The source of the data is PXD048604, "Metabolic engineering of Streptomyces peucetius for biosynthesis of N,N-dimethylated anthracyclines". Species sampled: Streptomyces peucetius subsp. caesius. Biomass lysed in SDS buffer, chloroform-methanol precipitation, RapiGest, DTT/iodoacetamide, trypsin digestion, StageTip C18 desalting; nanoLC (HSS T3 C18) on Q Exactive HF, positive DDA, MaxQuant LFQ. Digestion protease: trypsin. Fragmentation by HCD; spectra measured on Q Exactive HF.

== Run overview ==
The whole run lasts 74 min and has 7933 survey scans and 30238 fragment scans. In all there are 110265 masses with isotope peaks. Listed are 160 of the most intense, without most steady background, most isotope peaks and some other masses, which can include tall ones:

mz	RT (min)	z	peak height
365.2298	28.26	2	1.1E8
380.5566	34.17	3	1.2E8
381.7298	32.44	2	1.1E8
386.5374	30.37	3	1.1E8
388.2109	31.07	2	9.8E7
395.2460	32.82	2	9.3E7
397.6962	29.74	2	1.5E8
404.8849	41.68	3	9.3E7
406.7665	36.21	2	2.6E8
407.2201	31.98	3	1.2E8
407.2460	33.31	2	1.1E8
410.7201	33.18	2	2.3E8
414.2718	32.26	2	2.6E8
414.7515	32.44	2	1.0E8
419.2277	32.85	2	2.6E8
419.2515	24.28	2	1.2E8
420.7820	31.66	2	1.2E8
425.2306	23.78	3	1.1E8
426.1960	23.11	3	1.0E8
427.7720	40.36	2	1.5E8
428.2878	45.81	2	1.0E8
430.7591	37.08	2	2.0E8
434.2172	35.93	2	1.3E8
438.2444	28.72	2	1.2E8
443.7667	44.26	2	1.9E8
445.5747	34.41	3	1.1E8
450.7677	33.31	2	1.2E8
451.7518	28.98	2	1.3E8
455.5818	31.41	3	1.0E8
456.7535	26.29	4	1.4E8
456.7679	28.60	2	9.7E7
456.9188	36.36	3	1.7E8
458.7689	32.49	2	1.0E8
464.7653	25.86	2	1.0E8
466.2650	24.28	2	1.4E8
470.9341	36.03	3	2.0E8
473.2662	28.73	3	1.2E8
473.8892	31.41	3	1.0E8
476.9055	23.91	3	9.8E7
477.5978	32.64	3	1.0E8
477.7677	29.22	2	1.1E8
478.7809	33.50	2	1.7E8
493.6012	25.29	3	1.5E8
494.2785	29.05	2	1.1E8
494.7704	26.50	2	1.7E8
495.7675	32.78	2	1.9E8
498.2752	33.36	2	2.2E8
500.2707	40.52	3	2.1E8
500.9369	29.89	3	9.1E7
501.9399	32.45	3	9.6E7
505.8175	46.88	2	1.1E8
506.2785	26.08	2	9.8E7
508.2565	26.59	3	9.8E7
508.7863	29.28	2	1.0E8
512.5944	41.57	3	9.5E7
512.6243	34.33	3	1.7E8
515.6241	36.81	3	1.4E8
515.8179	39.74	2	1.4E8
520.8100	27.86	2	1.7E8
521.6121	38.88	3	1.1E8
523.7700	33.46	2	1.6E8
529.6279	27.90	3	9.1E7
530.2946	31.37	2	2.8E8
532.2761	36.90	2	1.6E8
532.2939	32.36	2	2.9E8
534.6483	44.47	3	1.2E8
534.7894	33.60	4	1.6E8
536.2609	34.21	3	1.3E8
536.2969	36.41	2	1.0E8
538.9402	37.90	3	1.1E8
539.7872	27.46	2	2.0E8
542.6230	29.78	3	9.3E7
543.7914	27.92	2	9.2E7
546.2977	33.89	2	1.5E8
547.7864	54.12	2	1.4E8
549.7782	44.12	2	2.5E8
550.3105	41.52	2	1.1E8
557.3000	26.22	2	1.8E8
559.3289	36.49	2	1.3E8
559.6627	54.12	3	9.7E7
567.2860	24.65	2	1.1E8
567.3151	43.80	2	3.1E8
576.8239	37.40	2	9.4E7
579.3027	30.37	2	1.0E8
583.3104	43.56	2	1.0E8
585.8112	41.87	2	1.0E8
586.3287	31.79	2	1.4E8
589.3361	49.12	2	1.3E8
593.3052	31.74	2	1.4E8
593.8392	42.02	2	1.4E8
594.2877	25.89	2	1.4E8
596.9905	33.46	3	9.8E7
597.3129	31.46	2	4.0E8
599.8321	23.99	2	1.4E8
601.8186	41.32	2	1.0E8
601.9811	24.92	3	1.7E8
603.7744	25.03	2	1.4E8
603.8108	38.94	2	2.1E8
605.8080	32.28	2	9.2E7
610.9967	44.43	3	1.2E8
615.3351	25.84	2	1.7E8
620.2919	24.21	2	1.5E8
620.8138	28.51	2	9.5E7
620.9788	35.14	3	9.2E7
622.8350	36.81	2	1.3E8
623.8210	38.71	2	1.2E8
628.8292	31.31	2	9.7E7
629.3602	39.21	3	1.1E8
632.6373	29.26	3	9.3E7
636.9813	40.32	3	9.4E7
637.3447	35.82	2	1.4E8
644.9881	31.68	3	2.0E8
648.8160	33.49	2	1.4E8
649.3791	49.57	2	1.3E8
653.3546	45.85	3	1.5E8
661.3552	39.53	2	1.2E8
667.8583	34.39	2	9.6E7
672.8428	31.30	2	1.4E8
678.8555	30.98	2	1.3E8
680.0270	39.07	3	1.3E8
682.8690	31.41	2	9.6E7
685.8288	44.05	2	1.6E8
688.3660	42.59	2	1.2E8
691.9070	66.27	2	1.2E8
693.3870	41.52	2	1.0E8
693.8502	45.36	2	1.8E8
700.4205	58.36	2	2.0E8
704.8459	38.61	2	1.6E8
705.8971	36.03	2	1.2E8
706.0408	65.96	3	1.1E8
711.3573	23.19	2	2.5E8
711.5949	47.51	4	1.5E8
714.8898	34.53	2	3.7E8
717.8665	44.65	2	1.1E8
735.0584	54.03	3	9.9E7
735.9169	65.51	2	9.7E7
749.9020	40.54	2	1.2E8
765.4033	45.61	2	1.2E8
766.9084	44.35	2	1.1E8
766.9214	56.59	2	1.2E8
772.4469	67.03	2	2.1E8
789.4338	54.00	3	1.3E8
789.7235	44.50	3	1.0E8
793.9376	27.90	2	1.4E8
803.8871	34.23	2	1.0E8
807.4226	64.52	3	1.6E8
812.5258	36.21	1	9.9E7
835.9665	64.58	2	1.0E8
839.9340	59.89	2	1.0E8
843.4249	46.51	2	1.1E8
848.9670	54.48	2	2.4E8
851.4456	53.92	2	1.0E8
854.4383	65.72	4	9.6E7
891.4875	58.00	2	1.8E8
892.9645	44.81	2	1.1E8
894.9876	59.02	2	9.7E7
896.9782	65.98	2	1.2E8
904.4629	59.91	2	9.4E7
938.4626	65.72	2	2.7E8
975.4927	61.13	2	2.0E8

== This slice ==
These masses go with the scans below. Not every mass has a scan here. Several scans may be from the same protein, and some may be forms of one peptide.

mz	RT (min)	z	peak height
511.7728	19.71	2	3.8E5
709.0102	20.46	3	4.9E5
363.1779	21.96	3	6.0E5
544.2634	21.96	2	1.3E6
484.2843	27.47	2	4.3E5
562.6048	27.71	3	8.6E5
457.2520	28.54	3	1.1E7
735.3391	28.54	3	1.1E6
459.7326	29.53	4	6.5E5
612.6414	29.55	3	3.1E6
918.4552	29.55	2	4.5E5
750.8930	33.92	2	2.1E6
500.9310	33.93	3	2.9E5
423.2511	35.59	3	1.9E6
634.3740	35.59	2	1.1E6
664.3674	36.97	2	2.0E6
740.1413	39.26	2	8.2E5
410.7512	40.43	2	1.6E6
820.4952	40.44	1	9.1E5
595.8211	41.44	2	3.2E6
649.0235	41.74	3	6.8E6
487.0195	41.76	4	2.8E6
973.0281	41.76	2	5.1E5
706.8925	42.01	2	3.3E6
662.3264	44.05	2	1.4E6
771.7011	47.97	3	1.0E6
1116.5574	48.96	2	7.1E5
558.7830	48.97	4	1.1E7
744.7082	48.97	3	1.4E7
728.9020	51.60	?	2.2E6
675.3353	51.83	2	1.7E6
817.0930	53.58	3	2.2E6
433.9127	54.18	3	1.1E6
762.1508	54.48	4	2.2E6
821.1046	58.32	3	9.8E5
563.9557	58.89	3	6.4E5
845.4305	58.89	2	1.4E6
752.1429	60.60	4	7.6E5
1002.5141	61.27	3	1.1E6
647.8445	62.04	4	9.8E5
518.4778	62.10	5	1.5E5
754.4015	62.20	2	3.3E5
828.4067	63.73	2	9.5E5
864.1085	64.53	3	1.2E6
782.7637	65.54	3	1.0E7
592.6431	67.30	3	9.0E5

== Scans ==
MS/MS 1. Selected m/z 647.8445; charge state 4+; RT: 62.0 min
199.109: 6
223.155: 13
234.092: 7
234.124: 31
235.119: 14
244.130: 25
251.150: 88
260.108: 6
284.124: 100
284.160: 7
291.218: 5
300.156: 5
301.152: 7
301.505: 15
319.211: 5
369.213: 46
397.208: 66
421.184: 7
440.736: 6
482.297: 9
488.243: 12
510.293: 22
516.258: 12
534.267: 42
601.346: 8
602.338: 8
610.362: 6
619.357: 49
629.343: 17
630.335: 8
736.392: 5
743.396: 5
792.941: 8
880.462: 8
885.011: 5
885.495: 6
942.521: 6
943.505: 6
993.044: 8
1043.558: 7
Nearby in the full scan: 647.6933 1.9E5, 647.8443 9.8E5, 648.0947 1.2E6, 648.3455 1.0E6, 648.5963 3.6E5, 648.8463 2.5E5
Best candidate: SGVVC(cam)TTDALLHDLLLHRVPKDE (prob. 0.99)
Peak identities:
y4: 488.243
y6: 743.396
y7: 880.462
y7^2+: 440.736
y10^2+: 610.362
y12^2+: 736.392
y13^2+: 792.941
y15^2+: 885.011
y16^2+: 942.521
y17^2+: 993.044
y18^2+: 1043.558
b3: 244.130
y10-H2O^2+: 601.346

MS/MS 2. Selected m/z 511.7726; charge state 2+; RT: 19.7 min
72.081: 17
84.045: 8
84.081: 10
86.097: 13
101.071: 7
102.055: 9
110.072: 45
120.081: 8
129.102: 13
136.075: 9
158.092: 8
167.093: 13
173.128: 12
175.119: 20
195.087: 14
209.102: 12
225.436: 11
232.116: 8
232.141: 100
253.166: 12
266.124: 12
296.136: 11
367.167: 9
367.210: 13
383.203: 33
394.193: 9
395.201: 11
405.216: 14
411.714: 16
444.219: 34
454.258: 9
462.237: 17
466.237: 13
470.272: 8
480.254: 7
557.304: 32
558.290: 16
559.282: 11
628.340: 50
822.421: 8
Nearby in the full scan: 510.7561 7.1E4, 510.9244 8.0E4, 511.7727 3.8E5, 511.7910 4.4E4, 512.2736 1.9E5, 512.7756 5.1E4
Best candidate: VTGHALPDGR (prob. 0.99)
Peak identities:
y1: 175.119
y2: 232.141
y4: 444.219
y5: 557.304
y6: 628.340
y7^2+: 383.203
y8: 822.421
y8^2+: 411.714
y9^2+: 462.237
b4: 395.201
b5: 466.237
y1-NH3: 158.092
a2: 173.128
a4: 367.210
int. GH-CO: 167.093
int. GH: 195.087
int. HA: 209.102
int. GHA: 266.124
int. TGH: 296.136
imm. V: 72.081
imm. L/I: 86.097
imm. H: 110.072

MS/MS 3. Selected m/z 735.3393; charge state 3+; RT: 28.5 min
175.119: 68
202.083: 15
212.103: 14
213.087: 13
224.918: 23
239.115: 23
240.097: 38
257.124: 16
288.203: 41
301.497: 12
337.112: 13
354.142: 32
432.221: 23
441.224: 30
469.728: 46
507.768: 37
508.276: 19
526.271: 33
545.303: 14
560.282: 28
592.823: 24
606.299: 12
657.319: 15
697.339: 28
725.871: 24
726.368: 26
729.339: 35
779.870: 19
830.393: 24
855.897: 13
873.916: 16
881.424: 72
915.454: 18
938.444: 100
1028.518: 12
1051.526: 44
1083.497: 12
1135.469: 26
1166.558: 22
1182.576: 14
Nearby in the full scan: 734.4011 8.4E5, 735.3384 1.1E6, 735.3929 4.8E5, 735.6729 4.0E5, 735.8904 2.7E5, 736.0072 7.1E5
Best candidate: QQNSSTTGSFDLGPSHQQER (prob. 0.99)
Peak identities:
y1: 175.119
y3: 432.221
y4: 560.282
y5: 697.339
y7: 881.424
y8: 938.444
y8^2+: 469.728
y9: 1051.526
y9^2+: 526.271
y10: 1166.558
y11^2+: 657.319
y13^2+: 729.339
y14^2+: 779.870
y15^2+: 830.393
y16^2+: 873.916
b2: 257.124
b2-H2O: 239.115
b2-NH3: 240.097
b3-NH3: 354.142
b11-H2O: 1135.469
int. NS: 202.083

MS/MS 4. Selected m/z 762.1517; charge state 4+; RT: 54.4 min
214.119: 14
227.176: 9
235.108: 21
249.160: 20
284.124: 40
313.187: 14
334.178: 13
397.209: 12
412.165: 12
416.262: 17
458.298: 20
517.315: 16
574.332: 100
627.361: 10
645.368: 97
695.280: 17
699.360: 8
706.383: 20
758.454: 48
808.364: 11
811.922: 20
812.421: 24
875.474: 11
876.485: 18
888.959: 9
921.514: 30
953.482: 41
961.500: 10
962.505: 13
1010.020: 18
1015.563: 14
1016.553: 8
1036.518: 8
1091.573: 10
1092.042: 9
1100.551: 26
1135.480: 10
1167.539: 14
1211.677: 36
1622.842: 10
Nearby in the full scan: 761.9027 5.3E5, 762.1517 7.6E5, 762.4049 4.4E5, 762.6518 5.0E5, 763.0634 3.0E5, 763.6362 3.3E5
Best candidate: none found

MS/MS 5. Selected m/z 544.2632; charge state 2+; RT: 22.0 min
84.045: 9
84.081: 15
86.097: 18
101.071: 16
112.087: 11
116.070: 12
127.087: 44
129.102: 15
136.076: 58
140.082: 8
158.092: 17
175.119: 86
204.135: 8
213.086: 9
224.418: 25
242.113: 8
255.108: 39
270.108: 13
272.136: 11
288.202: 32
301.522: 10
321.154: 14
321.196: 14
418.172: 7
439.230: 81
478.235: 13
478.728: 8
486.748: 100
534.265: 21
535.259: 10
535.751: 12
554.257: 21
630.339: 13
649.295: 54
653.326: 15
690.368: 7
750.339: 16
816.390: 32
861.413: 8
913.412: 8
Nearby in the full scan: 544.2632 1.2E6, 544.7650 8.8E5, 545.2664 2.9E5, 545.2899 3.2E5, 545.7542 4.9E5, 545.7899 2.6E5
Best candidate: DRYVDTYR (prob. 0.99)
Peak identities:
y1: 175.119
y3: 439.230
y4: 554.257
y5: 653.326
y6: 816.390
y7^2+: 486.748
b2: 272.136
b4: 534.265
b5: 649.295
b6: 750.339
b7: 913.412
y1-NH3: 158.092
y2-NH3: 321.154
y7-NH3^2+: 478.235
b2-NH3: 255.108
b3-NH3: 418.172
prec-H2O^2+: 535.259
prec-NH3^2+: 535.751
imm. R-NH3: 112.087
imm. Y: 136.076

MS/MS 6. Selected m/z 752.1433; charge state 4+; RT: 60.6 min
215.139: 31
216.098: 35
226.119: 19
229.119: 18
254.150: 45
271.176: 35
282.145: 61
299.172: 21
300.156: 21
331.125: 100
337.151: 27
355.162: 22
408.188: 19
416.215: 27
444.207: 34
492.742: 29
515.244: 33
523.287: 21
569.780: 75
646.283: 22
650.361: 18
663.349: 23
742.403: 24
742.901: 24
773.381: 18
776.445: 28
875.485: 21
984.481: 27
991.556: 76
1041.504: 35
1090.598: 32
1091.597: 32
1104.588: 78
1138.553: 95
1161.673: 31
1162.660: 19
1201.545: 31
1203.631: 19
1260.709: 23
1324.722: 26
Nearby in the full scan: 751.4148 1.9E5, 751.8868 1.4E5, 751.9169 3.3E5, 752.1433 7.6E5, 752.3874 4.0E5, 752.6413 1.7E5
Best candidate: EAATAYGLPLRDPALLDVPGPNSYGYGVK picked at isotope +1 (prob. 0.60); else anything else (prob. 0.40)
Peak identities:
y5: 523.287
y7: 773.381
y9: 984.481
y9^2+: 492.742
y10: 1041.504
y11: 1138.553
y11^2+: 569.780
b5: 444.207
b4-H2O: 355.162
b7-H2O: 646.283
a5: 416.215
int. VPG: 254.150
int. PLRDPA: 650.361

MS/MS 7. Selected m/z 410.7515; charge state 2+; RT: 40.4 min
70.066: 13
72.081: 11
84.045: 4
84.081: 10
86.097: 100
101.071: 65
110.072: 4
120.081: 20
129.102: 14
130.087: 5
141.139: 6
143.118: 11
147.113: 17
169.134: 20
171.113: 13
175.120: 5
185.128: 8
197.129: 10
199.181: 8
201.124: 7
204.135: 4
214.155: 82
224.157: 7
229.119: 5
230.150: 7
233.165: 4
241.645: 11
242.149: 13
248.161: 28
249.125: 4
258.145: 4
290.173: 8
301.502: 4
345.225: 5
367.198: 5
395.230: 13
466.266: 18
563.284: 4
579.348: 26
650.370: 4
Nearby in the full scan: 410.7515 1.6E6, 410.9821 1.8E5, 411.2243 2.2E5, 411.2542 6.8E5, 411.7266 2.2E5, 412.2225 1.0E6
Best candidate: IAGIATFK (prob. 0.95)
Peak identities:
y1: 147.113
y3: 395.230
y4: 466.266
y5: 579.348
b2: 185.128
b3: 242.149
y1-H2O: 129.102
y1-NH3: 130.087
a3: 214.155
int. GI-CO: 143.118
int. GI: 171.113
int. TF: 249.125
imm. K-NH3: 84.081
imm. L/I: 86.097
imm. F: 120.081

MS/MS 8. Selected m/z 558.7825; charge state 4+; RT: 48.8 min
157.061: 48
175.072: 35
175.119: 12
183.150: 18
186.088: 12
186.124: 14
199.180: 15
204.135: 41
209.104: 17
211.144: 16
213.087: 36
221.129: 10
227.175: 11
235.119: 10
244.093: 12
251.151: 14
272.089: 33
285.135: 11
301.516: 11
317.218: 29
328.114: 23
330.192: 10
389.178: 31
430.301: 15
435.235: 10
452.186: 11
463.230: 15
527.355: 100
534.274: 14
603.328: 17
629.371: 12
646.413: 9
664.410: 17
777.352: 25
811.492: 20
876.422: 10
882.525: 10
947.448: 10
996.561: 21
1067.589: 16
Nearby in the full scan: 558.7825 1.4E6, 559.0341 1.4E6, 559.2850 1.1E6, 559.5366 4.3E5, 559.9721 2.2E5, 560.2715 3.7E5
Best candidate: SSDPDIHAAGDVANAFHPLLGK (prob. 0.90)
Peak identities:
y2: 204.135
y3: 317.218
y4: 430.301
y5: 527.355
y6: 664.410
y7: 811.492
y8: 882.525
y9: 996.561
y10: 1067.589
b2: 175.072
y2-H2O: 186.124
b2-H2O: 157.061
b3-H2O: 272.089
int. PL-CO: 183.150
int. AN: 186.088
int. LL-CO: 199.180
int. HA: 209.104
int. PL: 211.144
int. DP: 213.087
int. LL: 227.175
int. HP: 235.119
int. AGD: 244.093
int. IH: 251.151
int. FH: 285.135
int. DPD: 328.114
int. PDIH: 463.230

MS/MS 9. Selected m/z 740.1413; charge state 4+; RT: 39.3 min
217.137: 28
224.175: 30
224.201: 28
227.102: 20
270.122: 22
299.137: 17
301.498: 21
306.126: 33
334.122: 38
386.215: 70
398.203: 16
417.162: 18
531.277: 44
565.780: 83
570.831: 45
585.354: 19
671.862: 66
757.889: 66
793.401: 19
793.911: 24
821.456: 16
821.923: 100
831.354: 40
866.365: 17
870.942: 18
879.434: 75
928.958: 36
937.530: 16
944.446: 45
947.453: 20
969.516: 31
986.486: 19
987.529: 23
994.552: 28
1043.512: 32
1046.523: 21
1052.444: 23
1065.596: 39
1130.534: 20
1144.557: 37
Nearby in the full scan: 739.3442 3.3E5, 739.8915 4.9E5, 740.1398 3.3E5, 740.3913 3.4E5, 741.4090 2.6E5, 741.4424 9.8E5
Best candidate: VVITKDETTIVDGAGDSDQVAGRVNQIR picked at isotope +1 (prob. 0.90)
Peak identities:
y10^2+: 570.831
y12^2+: 671.862
y14^2+: 757.889
y15^2+: 793.401
y16^2+: 821.923
y17^2+: 879.434
y18^2+: 928.958
b9: 987.529
b9-H2O: 969.516

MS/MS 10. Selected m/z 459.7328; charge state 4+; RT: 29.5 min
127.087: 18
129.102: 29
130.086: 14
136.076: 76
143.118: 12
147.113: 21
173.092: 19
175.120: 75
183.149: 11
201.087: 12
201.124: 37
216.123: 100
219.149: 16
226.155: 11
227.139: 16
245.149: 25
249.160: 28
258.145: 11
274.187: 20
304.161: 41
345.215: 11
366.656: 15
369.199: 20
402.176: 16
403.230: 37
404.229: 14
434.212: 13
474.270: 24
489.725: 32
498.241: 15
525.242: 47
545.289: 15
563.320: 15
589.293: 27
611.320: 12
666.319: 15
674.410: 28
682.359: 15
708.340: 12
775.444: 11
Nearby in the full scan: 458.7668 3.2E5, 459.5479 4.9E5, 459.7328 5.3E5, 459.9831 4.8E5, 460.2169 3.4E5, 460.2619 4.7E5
Best candidate: FVHEAEHQAVVDAVER (prob. 0.90)
Peak identities:
y1: 175.120
y2: 304.161
y3: 403.230
y4: 474.270
y5: 589.293
b8^2+: 489.725
b9^2+: 525.242
b13-H2O^2+: 708.340
a2: 219.149

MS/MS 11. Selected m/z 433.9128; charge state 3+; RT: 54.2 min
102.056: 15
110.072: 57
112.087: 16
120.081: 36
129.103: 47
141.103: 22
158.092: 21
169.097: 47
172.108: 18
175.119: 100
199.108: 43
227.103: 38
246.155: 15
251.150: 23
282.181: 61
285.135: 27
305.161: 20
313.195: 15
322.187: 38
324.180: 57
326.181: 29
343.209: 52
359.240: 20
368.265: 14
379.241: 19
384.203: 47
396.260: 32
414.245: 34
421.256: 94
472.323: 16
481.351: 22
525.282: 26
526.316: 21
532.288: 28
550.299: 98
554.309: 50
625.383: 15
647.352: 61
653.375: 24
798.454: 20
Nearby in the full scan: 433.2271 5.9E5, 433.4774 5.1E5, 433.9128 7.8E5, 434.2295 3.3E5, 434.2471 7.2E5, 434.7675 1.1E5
Best candidate: VFHLGVPEVFR (prob. 0.99)
Peak identities:
y1: 175.119
y2: 322.187
y3: 421.256
y4: 550.299
y5: 647.352
y5^2+: 324.180
b3: 384.203
b5: 554.309
b6: 653.375
y1-NH3: 158.092
y2-NH3: 305.161
y4-H2O: 532.288
a5: 526.316
a6: 625.383
int. PE-CO: 199.108
int. PE: 227.103
int. HL: 251.150
int. FH: 285.135
imm. E: 102.056
imm. H: 110.072
imm. R-NH3: 112.087
imm. F: 120.081

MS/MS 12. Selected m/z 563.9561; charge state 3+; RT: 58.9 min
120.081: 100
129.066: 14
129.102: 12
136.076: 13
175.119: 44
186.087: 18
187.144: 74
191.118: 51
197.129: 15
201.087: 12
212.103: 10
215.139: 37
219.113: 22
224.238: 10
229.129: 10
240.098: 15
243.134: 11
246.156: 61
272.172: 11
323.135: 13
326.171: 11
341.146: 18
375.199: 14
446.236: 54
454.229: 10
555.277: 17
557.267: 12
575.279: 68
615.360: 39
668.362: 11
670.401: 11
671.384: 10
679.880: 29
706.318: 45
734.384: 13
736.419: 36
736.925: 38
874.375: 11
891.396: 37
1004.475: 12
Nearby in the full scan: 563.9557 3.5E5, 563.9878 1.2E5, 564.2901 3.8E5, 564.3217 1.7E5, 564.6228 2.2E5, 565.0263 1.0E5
Best candidate: TIEQTLLGQMEAEAR (prob. 0.99)
Peak identities:
y1: 175.119
y2: 246.156
y3: 375.199
y4: 446.236
y5: 575.279
y6: 706.318
y8: 891.396
y9: 1004.475
b2: 215.139
y2-NH3: 229.129
y5-H2O: 557.267
y8-NH3: 874.375
b2-H2O: 197.129
b3-H2O: 326.171
b4-H2O: 454.229
b5-H2O: 555.277
b6-H2O: 668.362
a2: 187.144
int. GQ: 186.087
int. EA: 201.087
int. IE: 243.134

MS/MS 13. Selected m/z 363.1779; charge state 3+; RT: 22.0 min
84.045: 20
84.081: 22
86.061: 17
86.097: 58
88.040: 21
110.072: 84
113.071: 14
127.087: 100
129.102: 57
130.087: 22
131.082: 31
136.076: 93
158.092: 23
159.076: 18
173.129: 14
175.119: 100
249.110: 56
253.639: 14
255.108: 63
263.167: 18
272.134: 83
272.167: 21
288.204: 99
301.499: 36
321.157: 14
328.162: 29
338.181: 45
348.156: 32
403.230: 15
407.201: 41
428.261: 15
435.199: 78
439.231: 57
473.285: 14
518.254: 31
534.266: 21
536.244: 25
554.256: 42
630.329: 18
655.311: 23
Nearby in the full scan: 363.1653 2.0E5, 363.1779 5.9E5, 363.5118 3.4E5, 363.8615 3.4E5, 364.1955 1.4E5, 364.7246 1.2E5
Same neutral mass as scan 5, at another charge and at about the same time. Shared peaks include that scan's b2, b4, y1, y3 and y4.
Best candidate: DRYVDTYR (prob. 0.99)
Peak identities:
y1: 175.119
y2: 338.181
y3: 439.231
y4: 554.256
b2: 272.134
b3: 435.199
b4: 534.266
y1-NH3: 158.092
y2-NH3: 321.157
y4-H2O: 536.244
b2-NH3: 255.108
a1: 88.040
a3: 407.201
imm. Y: 136.076

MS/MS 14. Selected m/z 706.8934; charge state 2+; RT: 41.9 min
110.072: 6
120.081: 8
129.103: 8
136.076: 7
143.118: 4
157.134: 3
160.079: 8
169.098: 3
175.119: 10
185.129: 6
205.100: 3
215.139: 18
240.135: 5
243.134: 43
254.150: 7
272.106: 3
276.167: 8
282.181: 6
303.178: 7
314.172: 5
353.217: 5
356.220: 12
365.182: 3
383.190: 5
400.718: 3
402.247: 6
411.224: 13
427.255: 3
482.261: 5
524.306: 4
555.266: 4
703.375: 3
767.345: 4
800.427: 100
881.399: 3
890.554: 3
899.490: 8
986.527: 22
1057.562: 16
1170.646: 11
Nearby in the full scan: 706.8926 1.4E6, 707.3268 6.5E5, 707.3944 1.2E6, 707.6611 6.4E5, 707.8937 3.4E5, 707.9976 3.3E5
Best candidate: IELASVPATEVAGR (prob. 0.99)
Peak identities:
y1: 175.119
y3: 303.178
y4: 402.247
y7: 703.375
y8: 800.427
y8^2+: 400.718
y9: 899.490
y10: 986.527
y11: 1057.562
y12: 1170.646
b2: 243.134
b3: 356.220
b4: 427.255
a2: 215.139
int. LA-CO: 157.134
int. PA: 169.098
int. LA: 185.129
int. ELA: 314.172

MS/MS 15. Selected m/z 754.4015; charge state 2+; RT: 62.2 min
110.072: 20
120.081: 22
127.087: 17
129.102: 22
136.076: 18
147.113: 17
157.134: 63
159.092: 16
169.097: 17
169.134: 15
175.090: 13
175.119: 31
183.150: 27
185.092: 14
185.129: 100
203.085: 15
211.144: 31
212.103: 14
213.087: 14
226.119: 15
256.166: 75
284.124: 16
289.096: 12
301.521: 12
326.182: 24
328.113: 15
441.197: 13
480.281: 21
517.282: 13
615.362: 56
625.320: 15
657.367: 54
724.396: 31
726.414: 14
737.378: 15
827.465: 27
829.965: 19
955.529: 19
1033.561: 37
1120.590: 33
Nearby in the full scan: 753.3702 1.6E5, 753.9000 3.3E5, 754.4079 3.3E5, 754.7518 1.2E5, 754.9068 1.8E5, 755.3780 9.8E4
Best candidate: ALAMSPDDLIAYVK picked at isotope +1 (prob. 0.90)
Peak identities:
y1: 147.113
y4: 480.281
y9: 1033.561
y9^2+: 517.282
y10: 1120.590
b2: 185.129
b3: 256.166
y1-H2O: 129.102
a2: 157.134
int. PDD: 328.113
int. PDDL: 441.197
int. PDDLIA: 625.320
imm. Y: 136.076

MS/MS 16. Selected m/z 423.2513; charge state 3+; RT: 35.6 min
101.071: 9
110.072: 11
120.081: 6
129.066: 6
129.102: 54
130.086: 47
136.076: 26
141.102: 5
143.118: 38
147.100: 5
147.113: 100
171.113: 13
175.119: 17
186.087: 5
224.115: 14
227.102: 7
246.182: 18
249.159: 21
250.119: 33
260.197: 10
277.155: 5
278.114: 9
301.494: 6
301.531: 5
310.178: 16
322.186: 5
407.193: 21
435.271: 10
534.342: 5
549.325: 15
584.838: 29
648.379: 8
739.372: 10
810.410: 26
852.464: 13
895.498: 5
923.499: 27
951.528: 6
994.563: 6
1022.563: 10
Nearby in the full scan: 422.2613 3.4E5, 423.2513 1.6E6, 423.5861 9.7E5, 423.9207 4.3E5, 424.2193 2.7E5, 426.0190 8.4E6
Best candidate: VAQDRLPELVK (prob. 0.90)
Peak identities:
y1: 147.113
y2: 246.182
y9^2+: 549.325
y10^2+: 584.838
b2: 171.113
b9: 1022.563
y1-H2O: 129.102
y1-NH3: 130.086
a2: 143.118
a9: 994.563
imm. Q: 101.071

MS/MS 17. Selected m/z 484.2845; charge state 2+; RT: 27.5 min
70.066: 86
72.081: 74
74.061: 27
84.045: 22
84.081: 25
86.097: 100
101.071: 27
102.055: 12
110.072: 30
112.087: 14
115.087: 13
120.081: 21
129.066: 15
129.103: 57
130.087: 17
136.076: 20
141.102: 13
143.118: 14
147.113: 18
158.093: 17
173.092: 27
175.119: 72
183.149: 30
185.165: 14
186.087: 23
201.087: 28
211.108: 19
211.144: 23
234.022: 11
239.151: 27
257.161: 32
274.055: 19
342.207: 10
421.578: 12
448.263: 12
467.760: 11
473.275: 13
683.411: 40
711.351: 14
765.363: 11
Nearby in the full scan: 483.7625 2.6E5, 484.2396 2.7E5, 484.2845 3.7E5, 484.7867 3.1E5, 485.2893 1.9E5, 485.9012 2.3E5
Best candidate: GAGVPITGPAK (prob. 0.99)
Peak identities:
y1: 147.113
y5: 473.275
y7: 683.411
y7^2+: 342.207
b2: 129.066
b3: 186.087
y1-H2O: 129.103
y1-NH3: 130.087
a2: 101.071
a3: 158.093
int. PI-CO: 183.149
int. PI: 211.144
imm. P: 70.066
imm. V: 72.081
imm. T: 74.061
imm. K-NH3: 84.081
imm. L/I: 86.097

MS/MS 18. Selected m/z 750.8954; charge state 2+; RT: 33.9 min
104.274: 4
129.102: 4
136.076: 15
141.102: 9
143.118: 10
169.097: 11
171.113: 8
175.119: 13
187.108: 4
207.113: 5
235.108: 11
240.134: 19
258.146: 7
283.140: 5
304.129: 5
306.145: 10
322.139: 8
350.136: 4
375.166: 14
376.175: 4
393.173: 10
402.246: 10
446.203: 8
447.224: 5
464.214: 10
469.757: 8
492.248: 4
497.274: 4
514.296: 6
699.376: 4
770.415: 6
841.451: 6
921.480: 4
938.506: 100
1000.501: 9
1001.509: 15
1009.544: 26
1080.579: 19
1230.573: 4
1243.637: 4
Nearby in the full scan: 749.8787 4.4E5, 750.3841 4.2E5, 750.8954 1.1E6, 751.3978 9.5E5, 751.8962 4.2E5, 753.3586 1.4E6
Best candidate: VSAYAAPAANAPLER (prob. 0.99)
Peak identities:
y1: 175.119
y4: 514.296
y6: 699.376
y7: 770.415
y8: 841.451
y9: 938.506
y9^2+: 469.757
y10: 1009.544
y11: 1080.579
y12: 1243.637
b2: 187.108
b3: 258.146
b5: 492.248
y4-NH3: 497.274
y9-NH3: 921.480
b2-H2O: 169.097
b3-H2O: 240.134
int. AY-CO: 207.113
int. AY: 235.108
int. NAP: 283.140
int. SAY-H2O: 304.129
int. AYA: 306.145
int. SAY: 322.139
imm. Y: 136.076

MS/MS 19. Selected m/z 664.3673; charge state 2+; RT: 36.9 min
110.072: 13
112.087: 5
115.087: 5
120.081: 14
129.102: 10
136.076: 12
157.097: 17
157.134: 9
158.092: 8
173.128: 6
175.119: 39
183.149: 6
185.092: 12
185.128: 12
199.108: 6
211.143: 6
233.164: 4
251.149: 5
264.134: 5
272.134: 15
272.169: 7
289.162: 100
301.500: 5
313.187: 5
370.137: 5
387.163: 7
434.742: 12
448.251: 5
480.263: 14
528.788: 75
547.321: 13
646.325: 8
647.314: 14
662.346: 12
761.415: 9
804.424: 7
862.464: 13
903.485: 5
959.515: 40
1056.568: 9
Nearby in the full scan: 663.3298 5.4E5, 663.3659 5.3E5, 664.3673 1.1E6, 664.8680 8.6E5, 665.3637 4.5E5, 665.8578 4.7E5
Best candidate: LASPPTVDVSVSR (prob. 0.99)
Peak identities:
y1: 175.119
y4: 448.251
y5: 547.321
y6: 662.346
y7: 761.415
y8: 862.464
y9: 959.515
y9^2+: 480.263
y10: 1056.568
y10^2+: 528.788
b2: 185.128
y1-NH3: 158.092
a2: 157.134
int. SP-CO: 157.097
int. SP: 185.092
int. PT: 199.108
imm. R-NH3: 112.087

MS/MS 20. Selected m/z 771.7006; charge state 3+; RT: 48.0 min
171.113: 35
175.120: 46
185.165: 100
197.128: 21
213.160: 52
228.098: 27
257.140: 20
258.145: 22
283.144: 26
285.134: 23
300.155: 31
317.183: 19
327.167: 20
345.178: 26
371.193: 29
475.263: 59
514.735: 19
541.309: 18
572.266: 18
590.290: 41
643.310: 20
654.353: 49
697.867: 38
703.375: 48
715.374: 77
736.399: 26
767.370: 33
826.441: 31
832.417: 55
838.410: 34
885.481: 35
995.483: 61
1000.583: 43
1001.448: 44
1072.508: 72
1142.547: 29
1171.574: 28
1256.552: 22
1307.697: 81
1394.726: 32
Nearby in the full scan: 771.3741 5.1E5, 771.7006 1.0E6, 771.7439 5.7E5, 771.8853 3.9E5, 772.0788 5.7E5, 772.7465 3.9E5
Best candidate: ADAQAAKDDAAAAFYELDTAQR picked at isotope +1 (prob. 0.90)
Peak identities:
y1: 175.120
y4: 475.263
y5: 590.290
y6: 703.375
y7: 832.417
y8: 995.483
y9: 1142.547
b11^2+: 514.735

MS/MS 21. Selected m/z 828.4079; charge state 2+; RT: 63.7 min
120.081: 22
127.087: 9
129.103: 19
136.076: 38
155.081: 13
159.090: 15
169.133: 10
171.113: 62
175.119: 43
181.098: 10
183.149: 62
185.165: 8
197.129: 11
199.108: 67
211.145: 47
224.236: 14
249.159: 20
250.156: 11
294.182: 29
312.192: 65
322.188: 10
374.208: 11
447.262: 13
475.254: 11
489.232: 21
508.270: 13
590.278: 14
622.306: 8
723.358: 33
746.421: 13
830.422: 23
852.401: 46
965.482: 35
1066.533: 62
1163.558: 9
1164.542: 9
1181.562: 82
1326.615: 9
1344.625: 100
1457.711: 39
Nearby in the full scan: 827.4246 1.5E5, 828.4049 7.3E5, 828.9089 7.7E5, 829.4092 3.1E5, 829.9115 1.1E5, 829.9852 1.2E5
Best candidate: TPLYDTLETNWFR (prob. 0.99)
Peak identities:
y1: 175.119
y2: 322.188
y3: 508.270
y4: 622.306
y5: 723.358
y6: 852.401
y7: 965.482
y8: 1066.533
y9: 1181.562
y10: 1344.625
y11: 1457.711
b2: 199.108
b3: 312.192
b4: 475.254
b5: 590.278
y9-H2O: 1163.558
y9-NH3: 1164.542
y10-H2O: 1326.615
b2-H2O: 181.098
b3-H2O: 294.182
a2: 171.113
a4: 447.262
int. PL-CO: 183.149
int. PL: 211.145
int. PLY: 374.208
int. PLYD: 489.232
imm. F: 120.081
imm. Y: 136.076
imm. W: 159.090

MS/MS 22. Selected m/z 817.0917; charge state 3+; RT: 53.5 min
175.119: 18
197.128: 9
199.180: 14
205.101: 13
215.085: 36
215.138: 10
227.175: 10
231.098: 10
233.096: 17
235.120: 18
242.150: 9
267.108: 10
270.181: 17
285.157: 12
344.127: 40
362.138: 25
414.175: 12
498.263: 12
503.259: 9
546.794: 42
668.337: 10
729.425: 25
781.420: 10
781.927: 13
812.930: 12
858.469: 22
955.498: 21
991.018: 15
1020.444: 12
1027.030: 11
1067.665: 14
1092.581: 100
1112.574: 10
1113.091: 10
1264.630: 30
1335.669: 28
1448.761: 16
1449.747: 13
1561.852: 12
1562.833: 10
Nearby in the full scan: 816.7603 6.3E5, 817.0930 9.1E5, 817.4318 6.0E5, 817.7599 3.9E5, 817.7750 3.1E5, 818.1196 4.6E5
Best candidate: MTELGAQGVLLAGDPHEGEVLGVR picked at isotope +1 (prob. 0.90)
Peak identities:
y1: 175.119
y7: 729.425
y8: 858.469
y9^2+: 498.263
y10: 1092.581
y10^2+: 546.794
y12: 1264.630
y13: 1335.669
y13^2+: 668.337
y14: 1448.761
y15^2+: 781.420
b2: 233.096
b3: 362.138
b2-H2O: 215.085
b3-H2O: 344.127
a2: 205.101
int. LL-CO: 199.180
int. LL: 227.175
int. TE: 231.098
int. PH: 235.120
int. LGA: 242.150
int. HE: 267.108
int. GVL: 270.181
int. QGV: 285.157
y15^2+ isotope: 781.927

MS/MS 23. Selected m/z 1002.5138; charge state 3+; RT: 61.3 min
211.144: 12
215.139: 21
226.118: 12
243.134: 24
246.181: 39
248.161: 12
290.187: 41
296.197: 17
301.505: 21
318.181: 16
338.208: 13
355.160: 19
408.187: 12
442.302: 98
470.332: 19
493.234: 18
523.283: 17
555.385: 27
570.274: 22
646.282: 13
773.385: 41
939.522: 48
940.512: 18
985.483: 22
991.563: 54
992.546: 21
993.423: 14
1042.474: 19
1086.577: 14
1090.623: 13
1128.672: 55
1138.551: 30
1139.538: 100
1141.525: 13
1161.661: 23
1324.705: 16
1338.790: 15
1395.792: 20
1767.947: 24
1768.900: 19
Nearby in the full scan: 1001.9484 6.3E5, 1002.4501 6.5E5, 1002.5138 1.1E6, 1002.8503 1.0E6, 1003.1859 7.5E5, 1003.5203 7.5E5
Best candidate: EAATAYGLPLRDPALLDVPGPN(deam)SYGYGVK (prob. 0.85); else anything else (prob. 0.15)
Peak identities:
y2: 246.181
y5: 523.283
y7: 773.385
y9^2+: 493.234
y10: 1042.474
y11: 1139.538
y11^2+: 570.274
b17: 1767.947
b4-H2O: 355.160
b7-H2O: 646.282

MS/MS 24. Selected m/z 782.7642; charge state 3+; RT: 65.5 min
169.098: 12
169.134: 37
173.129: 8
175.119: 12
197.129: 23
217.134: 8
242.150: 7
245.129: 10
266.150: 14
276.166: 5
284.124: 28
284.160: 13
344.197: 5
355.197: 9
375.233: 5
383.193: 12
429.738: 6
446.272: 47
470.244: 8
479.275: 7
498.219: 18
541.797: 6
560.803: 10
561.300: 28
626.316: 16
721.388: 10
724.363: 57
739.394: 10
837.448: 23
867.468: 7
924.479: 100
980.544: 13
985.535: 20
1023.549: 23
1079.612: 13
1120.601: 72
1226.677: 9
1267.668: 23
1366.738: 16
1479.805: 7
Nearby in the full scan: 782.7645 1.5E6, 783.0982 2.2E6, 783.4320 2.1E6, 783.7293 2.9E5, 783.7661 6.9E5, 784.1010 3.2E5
Best candidate: unidentified

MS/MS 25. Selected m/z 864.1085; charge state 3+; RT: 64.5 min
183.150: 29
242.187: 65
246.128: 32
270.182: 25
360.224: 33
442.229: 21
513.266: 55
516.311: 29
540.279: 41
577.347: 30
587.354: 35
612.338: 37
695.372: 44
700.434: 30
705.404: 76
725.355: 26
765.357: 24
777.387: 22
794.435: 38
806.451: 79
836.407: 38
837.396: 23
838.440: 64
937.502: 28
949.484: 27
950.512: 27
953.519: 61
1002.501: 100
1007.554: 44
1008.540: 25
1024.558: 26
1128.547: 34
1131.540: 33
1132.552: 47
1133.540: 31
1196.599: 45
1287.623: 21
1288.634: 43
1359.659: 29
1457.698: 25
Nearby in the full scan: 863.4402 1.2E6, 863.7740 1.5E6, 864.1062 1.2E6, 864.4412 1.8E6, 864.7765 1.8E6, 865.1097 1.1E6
Best candidate: no reliable match

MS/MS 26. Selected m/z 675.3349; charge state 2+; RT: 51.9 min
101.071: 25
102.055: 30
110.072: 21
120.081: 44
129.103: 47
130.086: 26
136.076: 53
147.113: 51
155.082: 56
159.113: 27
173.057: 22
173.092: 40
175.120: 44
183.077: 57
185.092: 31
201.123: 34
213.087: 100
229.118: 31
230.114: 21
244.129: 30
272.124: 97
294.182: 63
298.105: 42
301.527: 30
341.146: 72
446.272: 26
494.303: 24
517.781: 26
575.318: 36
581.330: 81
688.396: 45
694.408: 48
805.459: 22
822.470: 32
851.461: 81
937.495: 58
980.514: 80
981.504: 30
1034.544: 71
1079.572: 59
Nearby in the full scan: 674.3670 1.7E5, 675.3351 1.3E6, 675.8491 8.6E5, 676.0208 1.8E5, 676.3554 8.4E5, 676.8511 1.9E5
Best candidate: EADPDQLSSLFK (prob. 0.99)
Peak identities:
y1: 147.113
y2: 294.182
y4: 494.303
y5: 581.330
y6: 694.408
y7: 822.470
y8: 937.495
y9: 1034.544
y9^2+: 517.781
y1-H2O: 129.103
y1-NH3: 130.086
y7-NH3: 805.459
b2-H2O: 183.077
b3-H2O: 298.105
a1: 102.055
a2: 173.092
int. PDQ: 341.146
imm. Q: 101.071
imm. F: 120.081

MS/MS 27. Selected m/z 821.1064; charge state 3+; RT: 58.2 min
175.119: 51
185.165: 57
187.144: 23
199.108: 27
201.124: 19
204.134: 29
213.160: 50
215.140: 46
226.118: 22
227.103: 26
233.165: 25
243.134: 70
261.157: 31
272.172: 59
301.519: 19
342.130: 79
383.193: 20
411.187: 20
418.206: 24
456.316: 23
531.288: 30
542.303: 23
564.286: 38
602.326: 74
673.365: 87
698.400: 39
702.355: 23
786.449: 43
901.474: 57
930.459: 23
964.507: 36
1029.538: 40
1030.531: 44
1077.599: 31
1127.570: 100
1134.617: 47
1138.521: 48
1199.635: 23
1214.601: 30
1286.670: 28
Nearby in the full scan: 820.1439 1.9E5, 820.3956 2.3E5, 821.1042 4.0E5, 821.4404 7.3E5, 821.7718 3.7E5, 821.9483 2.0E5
Best candidate: VLVEIHDTGIGLSPEDLAAINER (prob. 0.99)
Peak identities:
y1: 175.119
y3: 418.206
y4: 531.288
y5: 602.326
y6: 673.365
y7: 786.449
y8: 901.474
y10: 1127.570
y10^2+: 564.286
y11: 1214.601
b2: 213.160
b9: 964.507
b10: 1077.599
b11: 1134.617
a2: 185.165
int. PE-CO: 199.108
int. LS: 201.124
int. EI-CO: 215.140
int. PE: 227.103
int. EI: 243.134
int. PED: 342.130

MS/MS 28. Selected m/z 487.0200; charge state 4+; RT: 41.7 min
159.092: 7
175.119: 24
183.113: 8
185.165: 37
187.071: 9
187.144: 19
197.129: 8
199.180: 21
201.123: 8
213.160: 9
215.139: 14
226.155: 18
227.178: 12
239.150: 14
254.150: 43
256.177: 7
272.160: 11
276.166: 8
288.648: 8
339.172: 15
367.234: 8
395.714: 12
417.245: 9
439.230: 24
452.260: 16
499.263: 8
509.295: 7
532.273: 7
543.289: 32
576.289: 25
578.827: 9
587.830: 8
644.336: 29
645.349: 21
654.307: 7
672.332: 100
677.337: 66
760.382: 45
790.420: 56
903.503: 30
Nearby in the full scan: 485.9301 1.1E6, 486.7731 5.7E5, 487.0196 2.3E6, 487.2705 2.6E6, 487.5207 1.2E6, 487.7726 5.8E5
Best candidate: VRETGEVGTLLITHYTR (prob. 0.99)
Peak identities:
y1: 175.119
y2: 276.166
y3: 439.230
y4: 576.289
y4^2+: 288.648
y5: 677.337
y5^2+: 339.172
y6: 790.420
y6^2+: 395.714
y7: 903.503
y7^2+: 452.260
y10^2+: 587.830
b2: 256.177
b5: 543.289
b6: 672.332
y10-H2O^2+: 578.827
b2-NH3: 239.150
a6: 644.336
int. GE: 187.071
int. TL-CO: 187.144
int. TL-H2O: 197.129
int. LL-CO: 199.180
int. TL: 215.139
int. LL: 227.178
int. GTL-H2O: 254.150
int. GTL: 272.160

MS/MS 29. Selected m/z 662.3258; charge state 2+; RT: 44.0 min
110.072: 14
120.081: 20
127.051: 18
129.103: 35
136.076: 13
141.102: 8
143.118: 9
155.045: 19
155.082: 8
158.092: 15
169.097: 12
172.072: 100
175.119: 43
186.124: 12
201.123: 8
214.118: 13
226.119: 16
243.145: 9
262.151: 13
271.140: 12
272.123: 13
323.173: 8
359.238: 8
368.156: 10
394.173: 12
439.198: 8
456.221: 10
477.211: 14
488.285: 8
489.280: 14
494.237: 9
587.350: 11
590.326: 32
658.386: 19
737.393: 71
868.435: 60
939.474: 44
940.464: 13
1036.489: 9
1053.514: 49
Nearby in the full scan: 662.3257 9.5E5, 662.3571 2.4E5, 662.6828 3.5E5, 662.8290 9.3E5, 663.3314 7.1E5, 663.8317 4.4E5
Best candidate: GNVNAMFTNLSR (prob. 0.90)
Peak identities:
y1: 175.119
y2: 262.151
y4: 489.280
y5: 590.326
y6: 737.393
y7: 868.435
y8: 939.474
y9: 1053.514
b2: 172.072
b3: 271.140
b5: 456.221
y1-NH3: 158.092
y9-NH3: 1036.489
b2-NH3: 155.045
b4-NH3: 368.156
b5-NH3: 439.198
a3: 243.145
int. NV-CO: 186.124
int. LS: 201.123
int. NV: 214.118
imm. F: 120.081

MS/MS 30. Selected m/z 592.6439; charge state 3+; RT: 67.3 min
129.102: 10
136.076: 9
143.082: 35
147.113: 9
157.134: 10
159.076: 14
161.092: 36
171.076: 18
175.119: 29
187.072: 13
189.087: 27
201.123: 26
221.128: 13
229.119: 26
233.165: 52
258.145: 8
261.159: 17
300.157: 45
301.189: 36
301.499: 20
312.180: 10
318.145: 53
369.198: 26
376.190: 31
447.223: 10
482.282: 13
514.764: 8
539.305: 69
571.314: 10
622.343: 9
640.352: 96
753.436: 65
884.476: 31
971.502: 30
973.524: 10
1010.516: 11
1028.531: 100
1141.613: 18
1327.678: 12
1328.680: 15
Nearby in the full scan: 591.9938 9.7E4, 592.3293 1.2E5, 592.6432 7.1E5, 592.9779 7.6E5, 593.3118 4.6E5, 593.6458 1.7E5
Best candidate: STFIDALGSMLTGLGHR (prob. 0.99)
Peak identities:
y1: 175.119
y2: 312.180
y3: 369.198
y4: 482.282
y5: 539.305
y6: 640.352
y7: 753.436
y8: 884.476
y9: 971.502
y10: 1028.531
y10^2+: 514.764
y11: 1141.613
y11^2+: 571.314
y13: 1327.678
b2: 189.087
y6-H2O: 622.343
y10-H2O: 1010.516
b2-H2O: 171.076
b3-H2O: 318.145
a2: 161.092
int. TG: 159.076
int. DA: 187.072
int. ID-CO: 201.123
int. ID: 229.119
int. FI-CO: 233.165
int. LGS: 258.145
int. FI: 261.159
int. IDA: 300.157
int. FIDA: 447.223
y13 isotope: 1328.680

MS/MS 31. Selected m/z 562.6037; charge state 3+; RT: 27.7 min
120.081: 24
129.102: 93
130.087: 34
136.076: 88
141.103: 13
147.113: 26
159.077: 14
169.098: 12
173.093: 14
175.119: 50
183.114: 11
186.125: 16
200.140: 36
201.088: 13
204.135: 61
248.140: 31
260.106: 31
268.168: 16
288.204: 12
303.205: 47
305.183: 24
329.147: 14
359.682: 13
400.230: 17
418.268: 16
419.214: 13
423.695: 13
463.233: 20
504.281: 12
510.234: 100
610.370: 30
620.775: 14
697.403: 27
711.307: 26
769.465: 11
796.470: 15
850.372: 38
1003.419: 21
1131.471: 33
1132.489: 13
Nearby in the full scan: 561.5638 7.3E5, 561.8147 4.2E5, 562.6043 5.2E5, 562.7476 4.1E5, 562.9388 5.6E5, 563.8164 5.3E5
Best candidate: YFRDEYEQHITGK (prob. 0.99)
Peak identities:
y1: 147.113
y2: 204.135
y3: 305.183
y4: 418.268
b5: 711.307
b7: 1003.419
b8: 1131.471
y1-H2O: 129.102
y1-NH3: 130.087
y2-H2O: 186.125
imm. F: 120.081
imm. Y: 136.076

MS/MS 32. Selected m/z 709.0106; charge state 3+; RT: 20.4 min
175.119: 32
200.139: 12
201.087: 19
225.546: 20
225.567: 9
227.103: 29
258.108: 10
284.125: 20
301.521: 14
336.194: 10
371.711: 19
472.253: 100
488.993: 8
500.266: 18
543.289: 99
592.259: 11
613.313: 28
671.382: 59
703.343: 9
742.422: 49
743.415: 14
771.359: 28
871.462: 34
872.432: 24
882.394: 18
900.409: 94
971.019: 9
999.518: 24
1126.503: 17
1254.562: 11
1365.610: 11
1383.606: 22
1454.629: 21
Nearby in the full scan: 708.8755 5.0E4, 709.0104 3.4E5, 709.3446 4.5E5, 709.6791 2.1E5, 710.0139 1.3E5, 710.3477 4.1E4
Best candidate: EAVREGEEPEGAEAKAPAER (prob. 0.99)
Peak identities:
y1: 175.119
y4: 472.253
y5: 543.289
y6: 671.382
y6^2+: 336.194
y7: 742.422
y7^2+: 371.711
y8: 871.462
y10: 999.518
y10^2+: 500.266
y12^2+: 613.313
b2: 201.087
b7: 771.359
b8: 900.409
b10: 1126.503
b12: 1254.562
b13: 1383.606
b14: 1454.629
b8-H2O: 882.394
int. AK: 200.139
int. EP: 227.103
int. EGA: 258.108
int. PEG: 284.125

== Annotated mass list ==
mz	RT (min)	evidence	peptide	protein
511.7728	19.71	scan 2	VTGHALPDGR	histidine kinase (A0ABY6IC89)
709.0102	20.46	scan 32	EAVREGEEPEGAEAKAPAER	-
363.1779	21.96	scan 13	DRYVDTYR	-
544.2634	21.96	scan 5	DRYVDTYR	-
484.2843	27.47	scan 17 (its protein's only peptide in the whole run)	GAGVPITGPAK	LCP family protein (A0ABY6I895) (rests on one peptide)
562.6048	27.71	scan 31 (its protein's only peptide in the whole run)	YFRDEYEQHITGK	nuoF (rests on one peptide)
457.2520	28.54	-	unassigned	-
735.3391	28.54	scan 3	QQNSSTTGSFDLGPSHQQER	histidine kinase (A0ABY6IC89)
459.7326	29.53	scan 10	FVHEAEHQAVVDAVER	-
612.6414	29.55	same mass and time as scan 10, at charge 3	FVHEAEHQAVVDAVER	-
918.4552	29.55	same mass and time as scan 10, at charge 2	FVHEAEHQAVVDAVER	-
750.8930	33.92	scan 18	VSAYAAPAANAPLER	-
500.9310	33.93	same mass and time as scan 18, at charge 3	VSAYAAPAANAPLER	-
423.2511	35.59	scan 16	VAQDRLPELVK	histidine kinase (A0ABY6IC89)
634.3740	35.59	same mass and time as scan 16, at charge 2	VAQDRLPELVK	histidine kinase (A0ABY6IC89)
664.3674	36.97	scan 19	LASPPTVDVSVSR	histidine kinase (A0ABY6IC89)
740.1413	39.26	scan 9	VVITKDETTIVDGAGDSDQVAGRVNQIR picked at isotope +1	-
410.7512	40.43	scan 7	IAGIATFK	-
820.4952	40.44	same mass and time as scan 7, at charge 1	IAGIATFK	-
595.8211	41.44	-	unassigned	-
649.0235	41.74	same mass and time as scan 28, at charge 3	VRETGEVGTLLITHYTR	-
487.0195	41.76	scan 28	VRETGEVGTLLITHYTR	-
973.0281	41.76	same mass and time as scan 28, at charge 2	VRETGEVGTLLITHYTR	-
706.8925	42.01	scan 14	IELASVPATEVAGR	histidine kinase (A0ABY6IC89)
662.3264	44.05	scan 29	GNVNAMFTNLSR	histidine kinase (A0ABY6IC89)
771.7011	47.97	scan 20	ADAQAAKDDAAAAFYELDTAQR picked at isotope +1	-
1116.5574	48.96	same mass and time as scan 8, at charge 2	SSDPDIHAAGDVANAFHPLLGK	-
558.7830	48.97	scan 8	SSDPDIHAAGDVANAFHPLLGK	-
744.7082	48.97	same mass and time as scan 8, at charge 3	SSDPDIHAAGDVANAFHPLLGK	-
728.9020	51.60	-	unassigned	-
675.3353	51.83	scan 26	EADPDQLSSLFK	histidine kinase (A0ABY6IC89)
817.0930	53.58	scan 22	MTELGAQGVLLAGDPHEGEVLGVR picked at isotope +1	-
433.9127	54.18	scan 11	VFHLGVPEVFR	-
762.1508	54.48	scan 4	unassigned	-
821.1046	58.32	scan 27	VLVEIHDTGIGLSPEDLAAINER	histidine kinase (A0ABY6IC89)
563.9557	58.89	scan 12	TIEQTLLGQMEAEAR	histidine kinase (A0ABY6IC89)
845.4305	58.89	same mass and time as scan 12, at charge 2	TIEQTLLGQMEAEAR	histidine kinase (A0ABY6IC89)
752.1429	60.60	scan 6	EAATAYGLPLRDPALLDVPGPNSYGYGVK picked at isotope +1 (uncertain)	-
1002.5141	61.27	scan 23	EAATAYGLPLRDPALLDVPGPN(deam)SYGYGVK	-
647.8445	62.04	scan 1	SGVVC(cam)TTDALLHDLLLHRVPKDE	-
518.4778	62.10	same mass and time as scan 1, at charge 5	SGVVC(cam)TTDALLHDLLLHRVPKDE	-
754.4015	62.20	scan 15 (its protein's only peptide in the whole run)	ALAMSPDDLIAYVK picked at isotope +1	nuoF (rests on one peptide)
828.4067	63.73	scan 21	TPLYDTLETNWFR	histidine kinase (A0ABY6IC89)
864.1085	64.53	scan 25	unassigned	-
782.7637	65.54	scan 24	unassigned	-
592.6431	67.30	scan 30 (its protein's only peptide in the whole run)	STFIDALGSMLTGLGHR	meaB (rests on one peptide)

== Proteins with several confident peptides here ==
- Scans 2, 3, 12, 14, 16, 19, 21, 26, 27 and 29: 10 peptides of histidine kinase (OGH68_26245, A0ABY6IC89). These scans cover residues 386-400, 449-459, 510-521, 541-552, 602-615, 643-688, 1091-1103 and 1224-1243 of its 1243 residues.
- Scans 15 and 31: 2 peptides of NADH-quinone oxidoreductase subunit F (nuoF, A0ABY6I9P2). These scans cover residues 56-69 and 425-437 of its 459 residues.